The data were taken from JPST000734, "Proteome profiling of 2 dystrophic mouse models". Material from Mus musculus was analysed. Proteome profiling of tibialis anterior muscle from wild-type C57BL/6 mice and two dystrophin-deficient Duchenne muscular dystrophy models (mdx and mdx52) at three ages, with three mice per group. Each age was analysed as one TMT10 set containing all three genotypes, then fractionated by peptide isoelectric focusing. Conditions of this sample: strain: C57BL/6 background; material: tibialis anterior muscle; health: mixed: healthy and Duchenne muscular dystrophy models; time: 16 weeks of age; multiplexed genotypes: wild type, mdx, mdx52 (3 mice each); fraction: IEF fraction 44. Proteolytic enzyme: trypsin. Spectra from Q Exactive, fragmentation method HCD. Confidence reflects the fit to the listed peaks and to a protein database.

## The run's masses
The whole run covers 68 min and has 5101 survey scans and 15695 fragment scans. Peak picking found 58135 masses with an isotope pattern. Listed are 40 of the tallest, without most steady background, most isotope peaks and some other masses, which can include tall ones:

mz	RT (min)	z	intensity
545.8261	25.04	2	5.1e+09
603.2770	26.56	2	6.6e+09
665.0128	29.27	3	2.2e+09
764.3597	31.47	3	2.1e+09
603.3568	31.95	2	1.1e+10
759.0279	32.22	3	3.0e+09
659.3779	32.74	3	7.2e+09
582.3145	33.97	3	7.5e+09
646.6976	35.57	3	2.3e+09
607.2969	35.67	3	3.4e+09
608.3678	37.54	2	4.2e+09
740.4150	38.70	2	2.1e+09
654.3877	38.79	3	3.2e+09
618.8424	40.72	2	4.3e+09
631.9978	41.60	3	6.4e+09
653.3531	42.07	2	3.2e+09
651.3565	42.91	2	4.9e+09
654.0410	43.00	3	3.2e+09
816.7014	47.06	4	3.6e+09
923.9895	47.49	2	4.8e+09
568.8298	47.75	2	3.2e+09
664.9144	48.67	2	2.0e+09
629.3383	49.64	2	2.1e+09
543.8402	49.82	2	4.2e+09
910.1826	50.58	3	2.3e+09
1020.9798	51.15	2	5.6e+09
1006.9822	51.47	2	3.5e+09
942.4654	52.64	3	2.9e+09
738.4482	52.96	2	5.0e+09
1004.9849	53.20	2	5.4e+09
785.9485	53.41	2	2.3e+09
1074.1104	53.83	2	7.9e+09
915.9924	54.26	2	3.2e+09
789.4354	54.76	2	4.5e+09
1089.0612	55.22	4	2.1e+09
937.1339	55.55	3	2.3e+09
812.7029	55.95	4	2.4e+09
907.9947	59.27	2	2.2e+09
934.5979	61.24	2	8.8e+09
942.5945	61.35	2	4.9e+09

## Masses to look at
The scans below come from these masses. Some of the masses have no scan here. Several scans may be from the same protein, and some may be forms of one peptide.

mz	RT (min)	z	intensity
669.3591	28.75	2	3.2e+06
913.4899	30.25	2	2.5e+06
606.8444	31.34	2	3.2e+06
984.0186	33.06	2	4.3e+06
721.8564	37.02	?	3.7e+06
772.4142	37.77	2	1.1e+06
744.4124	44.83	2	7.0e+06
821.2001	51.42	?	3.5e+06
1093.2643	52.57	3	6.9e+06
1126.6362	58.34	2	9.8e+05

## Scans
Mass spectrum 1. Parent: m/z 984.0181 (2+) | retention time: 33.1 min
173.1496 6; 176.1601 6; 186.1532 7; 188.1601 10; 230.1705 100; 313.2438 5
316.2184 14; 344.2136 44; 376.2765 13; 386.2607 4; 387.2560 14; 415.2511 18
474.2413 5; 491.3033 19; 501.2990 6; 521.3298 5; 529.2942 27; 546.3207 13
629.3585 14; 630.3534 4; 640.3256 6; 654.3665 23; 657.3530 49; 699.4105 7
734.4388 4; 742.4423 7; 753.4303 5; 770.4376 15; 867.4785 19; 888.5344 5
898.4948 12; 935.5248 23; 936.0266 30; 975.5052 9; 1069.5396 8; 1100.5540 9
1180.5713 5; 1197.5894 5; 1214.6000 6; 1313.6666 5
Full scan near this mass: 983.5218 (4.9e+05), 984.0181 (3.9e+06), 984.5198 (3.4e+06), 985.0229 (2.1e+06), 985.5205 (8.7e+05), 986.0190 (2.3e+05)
Identified fragments: y2+ +K(+229.16)D (491.3033), y3+ +Y (654.3665), y4+ +V (753.4303), y5+ +N (867.4785), y7+ +SD (1069.5396), y8+ +Q (1197.5894), b1+ +(+229.16)-N (344.2136), b2+ +A (415.2511), b3+ +N (529.2942), b4+ +Q (657.3530), b5+ +I (770.4376), b6+ +Q (898.4948), b8+ +SD (1100.5540), b9+ +N (1214.6000), b10+ +V (1313.6666), y8-NH3+ (1180.5713), b4-NH3+ (640.3256), a1+ (316.2184), a2+ (387.2560), a3+ (501.2990), a4+ (629.3585), a5+ (742.4423), prec-NH3++ (975.5052), internal-YK(+229.16) (521.3298), internal-NVYK(+229.16) (734.4388), intact tag (230.1705)
Call: (+229.16)-NANQIQSDNVYK(+229.16)D - 99%

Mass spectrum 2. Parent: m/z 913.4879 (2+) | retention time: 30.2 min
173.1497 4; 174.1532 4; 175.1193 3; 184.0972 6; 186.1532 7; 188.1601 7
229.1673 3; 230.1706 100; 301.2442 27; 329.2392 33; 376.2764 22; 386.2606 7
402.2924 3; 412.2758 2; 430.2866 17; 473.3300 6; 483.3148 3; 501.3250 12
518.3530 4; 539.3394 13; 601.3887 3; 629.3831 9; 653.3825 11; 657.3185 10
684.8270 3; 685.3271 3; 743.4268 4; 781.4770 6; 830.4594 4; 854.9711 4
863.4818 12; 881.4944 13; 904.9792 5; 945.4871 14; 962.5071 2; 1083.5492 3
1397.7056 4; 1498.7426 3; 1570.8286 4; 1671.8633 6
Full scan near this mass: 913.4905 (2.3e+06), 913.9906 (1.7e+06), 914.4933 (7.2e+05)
Identified fragments: y1+ +K(+229.16) (376.2764), y2+ +Y (539.3394), y3+ +N (653.3825), y4+ +K(+100.02) (881.4944), y6+ +SD (1083.5492), b1+ +(+229.16)-V (329.2392), b2+ +T (430.2866), b3+ +A (501.3250), b4+ +Q (629.3831), b5+ +N (743.4268), b6+ +S (830.4594), b7+ +D (945.4871), y4-H2O+ (863.4818), b2-H2O+ (412.2758), b3-H2O+ (483.3148), a1+ (301.2442), a2+ (402.2924), a3+ (473.3300), a4+ (601.3887), prec-NH3++ (904.9792), intact tag (230.1706)
Call: (+229.16)-VTAQNSDK(+100.02)NYK(+229.16) - 90%

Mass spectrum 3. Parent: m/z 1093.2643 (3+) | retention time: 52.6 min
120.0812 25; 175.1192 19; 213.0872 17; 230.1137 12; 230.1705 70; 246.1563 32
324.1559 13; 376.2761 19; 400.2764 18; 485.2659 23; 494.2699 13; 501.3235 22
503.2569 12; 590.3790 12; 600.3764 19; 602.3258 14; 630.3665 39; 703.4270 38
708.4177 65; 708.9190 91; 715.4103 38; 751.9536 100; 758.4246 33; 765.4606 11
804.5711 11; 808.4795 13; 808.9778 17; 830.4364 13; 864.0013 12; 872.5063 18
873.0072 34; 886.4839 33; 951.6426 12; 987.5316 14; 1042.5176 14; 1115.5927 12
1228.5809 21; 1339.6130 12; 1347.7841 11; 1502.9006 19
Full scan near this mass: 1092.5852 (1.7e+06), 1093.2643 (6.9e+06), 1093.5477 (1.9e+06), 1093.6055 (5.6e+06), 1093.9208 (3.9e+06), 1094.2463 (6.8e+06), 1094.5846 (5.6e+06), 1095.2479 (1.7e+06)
Identified fragments: y1+ +K(+229.16) (376.2761), y3+ +AK(+229.16) (804.5711), y4+ +F (951.6426), y6++ +VE (590.3790), y8++ +PE (703.4270), y9+ +P (1502.9006), y9++ (751.9536), b2+ +(+229.16)-GL (400.2764), b3+ +T (501.3235), b4+ +E (630.3665), b5+ +Q (758.4246), b6+ +Q (886.4839), b7+ +T (987.5316), b8+ +Q (1115.5927), internal-PPE (324.1559), imm F (120.0812), intact tag (230.1705)
Call: (+229.16)-GLTEQQTQFTSLPDPPEVEFAK(+229.16)K(+229.16) - 90%

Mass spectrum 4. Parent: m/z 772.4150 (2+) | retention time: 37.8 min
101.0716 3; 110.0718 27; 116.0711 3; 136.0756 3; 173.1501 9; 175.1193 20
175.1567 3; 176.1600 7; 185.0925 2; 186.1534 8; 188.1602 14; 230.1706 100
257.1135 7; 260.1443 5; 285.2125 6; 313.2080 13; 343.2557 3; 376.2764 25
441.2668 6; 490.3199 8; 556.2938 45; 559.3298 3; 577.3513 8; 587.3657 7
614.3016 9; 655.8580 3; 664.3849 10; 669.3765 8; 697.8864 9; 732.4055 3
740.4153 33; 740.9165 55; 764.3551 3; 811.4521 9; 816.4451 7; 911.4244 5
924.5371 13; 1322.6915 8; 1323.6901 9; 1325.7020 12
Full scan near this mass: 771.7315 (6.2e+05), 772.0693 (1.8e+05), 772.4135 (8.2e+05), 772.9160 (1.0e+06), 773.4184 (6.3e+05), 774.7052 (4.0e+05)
Identified fragments: y1+ +K(+229.16) (376.2764), y2+ +N (490.3199), y3+ +S (577.3513), y4+ +S (664.3849), y5+ +F (811.4521), y6+ +L (924.5371), b2-CH4SO+ (441.2668), b3-CH4SO+ (556.2938), b4-CH4SO+ (669.3765), b5-CH4SO+ (816.4451), prec-CH4SO++ (740.4153), imm Q (101.0716), intact tag (230.1706), prec-CH4SO++ 13C (740.9165)
Call: (+229.16)-M(+15.99)QDLFSSNK(+229.16) - 90%

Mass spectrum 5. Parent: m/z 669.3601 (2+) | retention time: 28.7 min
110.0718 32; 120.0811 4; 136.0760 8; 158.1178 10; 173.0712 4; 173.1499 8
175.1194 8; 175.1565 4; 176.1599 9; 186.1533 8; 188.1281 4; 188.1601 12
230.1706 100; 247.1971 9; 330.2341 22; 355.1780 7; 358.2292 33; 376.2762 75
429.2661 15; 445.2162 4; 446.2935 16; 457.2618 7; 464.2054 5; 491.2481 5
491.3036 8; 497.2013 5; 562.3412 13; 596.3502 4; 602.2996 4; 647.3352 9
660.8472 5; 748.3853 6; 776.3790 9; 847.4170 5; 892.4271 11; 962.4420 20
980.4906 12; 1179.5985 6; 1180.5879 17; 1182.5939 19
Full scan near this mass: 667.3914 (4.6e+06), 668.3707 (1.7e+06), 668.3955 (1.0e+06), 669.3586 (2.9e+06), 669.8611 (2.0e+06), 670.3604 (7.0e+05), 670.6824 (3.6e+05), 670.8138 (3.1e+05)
Identified fragments: y1+ +K(+229.16) (376.2762), y2+ +D (491.3036), y3+ +A (562.3412), y6+ +AW(+31.99)E (980.4906), b1+ +(+229.16)-Q (358.2292), b2+ +A (429.2661), b3+ +W(+31.99) (647.3352), b4+ +E (776.3790), b5+ +A (847.4170), b6+ +D (962.4420), y5-NH3+ (892.4271), a1+ (330.2341), a4+ (748.3853), prec-NH3++ (660.8472), intact tag (230.1706)
Call: (+229.16)-QAW(+31.99)EADK(+229.16) - 90%

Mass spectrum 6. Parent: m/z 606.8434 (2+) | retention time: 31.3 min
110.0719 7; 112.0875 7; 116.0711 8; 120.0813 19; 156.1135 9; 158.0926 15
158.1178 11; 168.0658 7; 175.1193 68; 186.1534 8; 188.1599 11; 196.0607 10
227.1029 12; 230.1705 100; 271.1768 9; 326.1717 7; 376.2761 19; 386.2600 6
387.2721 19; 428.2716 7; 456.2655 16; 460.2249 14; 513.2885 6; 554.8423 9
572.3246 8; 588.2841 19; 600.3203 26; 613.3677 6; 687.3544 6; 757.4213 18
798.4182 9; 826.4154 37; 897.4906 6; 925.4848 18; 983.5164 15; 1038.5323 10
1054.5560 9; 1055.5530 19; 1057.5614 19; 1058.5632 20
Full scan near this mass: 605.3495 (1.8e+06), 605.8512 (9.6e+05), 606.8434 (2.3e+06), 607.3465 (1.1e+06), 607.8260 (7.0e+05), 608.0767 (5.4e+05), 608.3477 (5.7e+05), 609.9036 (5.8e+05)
Identified fragments: y1+ +R (175.1193), y3+ +VL (387.2721), y5+ +PE (613.3677), y7+ +GS (757.4213), b2+ +(+229.16)-PE (456.2655), b3+ +G (513.2885), b4+ +S (600.3203), b6+ +PE (826.4154), b7+ +V (925.4848), y1-NH3+ (158.0926), y2-NH3+ (271.1768), a2+ (428.2716), a4+ (572.3246), a6+ (798.4182), a7+ (897.4906), internal-PEV (326.1717), imm R-NH3 (112.0875), intact tag (230.1705)
Call: (+229.16)-PEGSPEVLR - 99%

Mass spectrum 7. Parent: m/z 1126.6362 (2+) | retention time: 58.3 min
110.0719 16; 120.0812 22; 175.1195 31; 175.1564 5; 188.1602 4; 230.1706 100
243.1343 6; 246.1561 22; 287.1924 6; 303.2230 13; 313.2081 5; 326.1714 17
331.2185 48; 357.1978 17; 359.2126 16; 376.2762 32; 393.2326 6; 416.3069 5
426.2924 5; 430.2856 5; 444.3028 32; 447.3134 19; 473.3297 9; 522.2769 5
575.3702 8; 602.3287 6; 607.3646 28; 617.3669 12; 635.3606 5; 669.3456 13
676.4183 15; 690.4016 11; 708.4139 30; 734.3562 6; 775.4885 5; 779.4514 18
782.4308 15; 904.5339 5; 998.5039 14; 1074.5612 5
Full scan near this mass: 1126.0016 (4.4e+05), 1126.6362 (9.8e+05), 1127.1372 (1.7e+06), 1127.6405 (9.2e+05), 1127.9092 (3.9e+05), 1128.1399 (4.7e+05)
Identified fragments: y1+ +K(+229.16) (376.2762), y2+ +A (447.3134), y3+ +Q (575.3702), y4+ +T (676.4183), y5+ +V (775.4885), y6+ +Q(+0.98) (904.5339), b1+ +(+229.16)-T (331.2185), b2+ +I (444.3028), b3+ +Y (607.3646), b4+ +T (708.4139), b5+ +A (779.4514), y2-NH3+ (430.2856), b2-H2O+ (426.2924), b4-H2O+ (690.4016), a1+ (303.2230), a2+ (416.3069), internal-IQ(+0.98) (243.1343), internal-PLD (326.1714), intact tag (230.1706)
Call: (+229.16)-TIYTAPLDMIQ(+0.98)VTQAK(+229.16) - 90%

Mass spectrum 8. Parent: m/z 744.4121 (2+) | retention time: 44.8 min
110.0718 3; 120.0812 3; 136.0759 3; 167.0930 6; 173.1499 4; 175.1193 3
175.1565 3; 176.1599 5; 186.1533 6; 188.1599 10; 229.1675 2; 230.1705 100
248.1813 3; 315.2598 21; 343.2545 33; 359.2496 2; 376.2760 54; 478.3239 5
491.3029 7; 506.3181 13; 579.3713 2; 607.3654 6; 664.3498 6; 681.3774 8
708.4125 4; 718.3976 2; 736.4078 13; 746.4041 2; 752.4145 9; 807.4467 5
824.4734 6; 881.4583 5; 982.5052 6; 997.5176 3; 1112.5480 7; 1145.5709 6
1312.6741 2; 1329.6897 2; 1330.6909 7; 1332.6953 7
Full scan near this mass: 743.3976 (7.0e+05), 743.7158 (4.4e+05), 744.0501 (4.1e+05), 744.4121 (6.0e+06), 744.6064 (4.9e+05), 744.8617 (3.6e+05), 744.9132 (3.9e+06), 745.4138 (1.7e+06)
Identified fragments: y1+ +K(+229.16) (376.2760), y2+ +D (491.3029), y3+ +W(+3.99) (681.3774), y4+ +A (752.4145), y5+ +E (881.4583), y6+ +T (982.5052), y7+ +Y (1145.5709), b1+ +(+229.16)-L (343.2545), b2+ +Y (506.3181), b3+ +T (607.3654), b4+ +E (736.4078), b5+ +A (807.4467), b6+ +W(+3.99) (997.5176), b7+ +D (1112.5480), y1-NH3+ (359.2496), y3-NH3+ (664.3498), b4-H2O+ (718.3976), a1+ (315.2598), a2+ (478.3239), a3+ (579.3713), a4+ (708.4125), imm Y (136.0759), intact tag (230.1705)
Call: (+229.16)-LYTEAW(+3.99)DK(+229.16) - 90%

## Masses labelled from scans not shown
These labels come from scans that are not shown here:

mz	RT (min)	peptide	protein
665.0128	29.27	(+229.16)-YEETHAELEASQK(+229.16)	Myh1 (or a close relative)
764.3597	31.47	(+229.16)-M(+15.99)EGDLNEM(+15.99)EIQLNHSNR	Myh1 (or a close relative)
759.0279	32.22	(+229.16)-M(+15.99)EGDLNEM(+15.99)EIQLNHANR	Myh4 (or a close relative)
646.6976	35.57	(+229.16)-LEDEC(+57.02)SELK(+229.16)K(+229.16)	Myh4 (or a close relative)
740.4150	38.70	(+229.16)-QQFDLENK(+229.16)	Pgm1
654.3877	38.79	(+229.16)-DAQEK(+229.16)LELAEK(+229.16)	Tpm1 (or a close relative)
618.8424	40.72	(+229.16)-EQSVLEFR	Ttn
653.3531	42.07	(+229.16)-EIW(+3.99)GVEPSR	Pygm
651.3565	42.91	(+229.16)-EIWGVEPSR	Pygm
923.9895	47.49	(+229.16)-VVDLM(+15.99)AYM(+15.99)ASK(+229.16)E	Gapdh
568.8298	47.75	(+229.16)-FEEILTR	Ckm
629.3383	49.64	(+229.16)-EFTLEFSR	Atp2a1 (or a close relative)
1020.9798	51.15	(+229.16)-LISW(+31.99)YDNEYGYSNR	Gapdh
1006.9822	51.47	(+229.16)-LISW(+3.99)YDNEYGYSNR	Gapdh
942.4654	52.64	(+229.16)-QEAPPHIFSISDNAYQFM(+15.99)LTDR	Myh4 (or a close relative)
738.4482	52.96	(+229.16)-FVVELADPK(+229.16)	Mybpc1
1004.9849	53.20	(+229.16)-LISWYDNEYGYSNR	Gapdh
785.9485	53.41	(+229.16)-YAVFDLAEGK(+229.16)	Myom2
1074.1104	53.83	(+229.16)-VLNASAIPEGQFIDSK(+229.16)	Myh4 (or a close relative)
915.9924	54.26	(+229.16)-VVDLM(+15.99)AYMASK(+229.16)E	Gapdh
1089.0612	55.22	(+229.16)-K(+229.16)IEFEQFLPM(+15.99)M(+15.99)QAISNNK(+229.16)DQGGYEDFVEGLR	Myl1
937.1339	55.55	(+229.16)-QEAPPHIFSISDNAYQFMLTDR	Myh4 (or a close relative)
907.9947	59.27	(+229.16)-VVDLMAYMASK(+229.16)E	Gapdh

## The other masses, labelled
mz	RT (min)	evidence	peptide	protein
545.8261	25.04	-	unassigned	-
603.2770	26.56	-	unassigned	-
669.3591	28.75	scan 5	(+229.16)-QAW(+31.99)EADK(+229.16)	Neb
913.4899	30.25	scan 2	(+229.16)-VTAQNSDK(+100.02)NYK(+229.16)	Neb
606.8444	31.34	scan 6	(+229.16)-PEGSPEVLR	Neb
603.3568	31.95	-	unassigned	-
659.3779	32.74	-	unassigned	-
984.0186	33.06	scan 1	(+229.16)-NANQIQSDNVYK(+229.16)D	Neb
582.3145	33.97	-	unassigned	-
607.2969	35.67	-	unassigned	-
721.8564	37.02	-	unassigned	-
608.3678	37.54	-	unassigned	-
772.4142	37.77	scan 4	(+229.16)-M(+15.99)QDLFSSNK(+229.16)	Neb
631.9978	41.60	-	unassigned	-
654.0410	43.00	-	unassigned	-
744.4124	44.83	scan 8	(+229.16)-LYTEAW(+3.99)DK(+229.16)	Neb
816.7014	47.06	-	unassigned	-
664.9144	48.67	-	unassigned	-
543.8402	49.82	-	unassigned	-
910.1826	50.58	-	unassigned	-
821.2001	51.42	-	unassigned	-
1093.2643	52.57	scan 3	(+229.16)-GLTEQQTQFTSLPDPPEVEFAK(+229.16)K(+229.16)	Neb
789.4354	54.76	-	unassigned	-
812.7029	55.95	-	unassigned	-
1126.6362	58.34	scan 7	(+229.16)-TIYTAPLDMIQ(+0.98)VTQAK(+229.16)	Neb
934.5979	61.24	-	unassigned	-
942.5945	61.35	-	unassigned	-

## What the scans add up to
- Scans 1, 2, 3, 4, 5, 6, 7 and 8: 8 peptides of Nebulin (Neb, A0A571BF58). These scans cover residues 87-95, 240-262, 444-454, 886-901, 1421-1433, 1990-1996, 2960-2967 and 4608-4616 of its 7523 residues.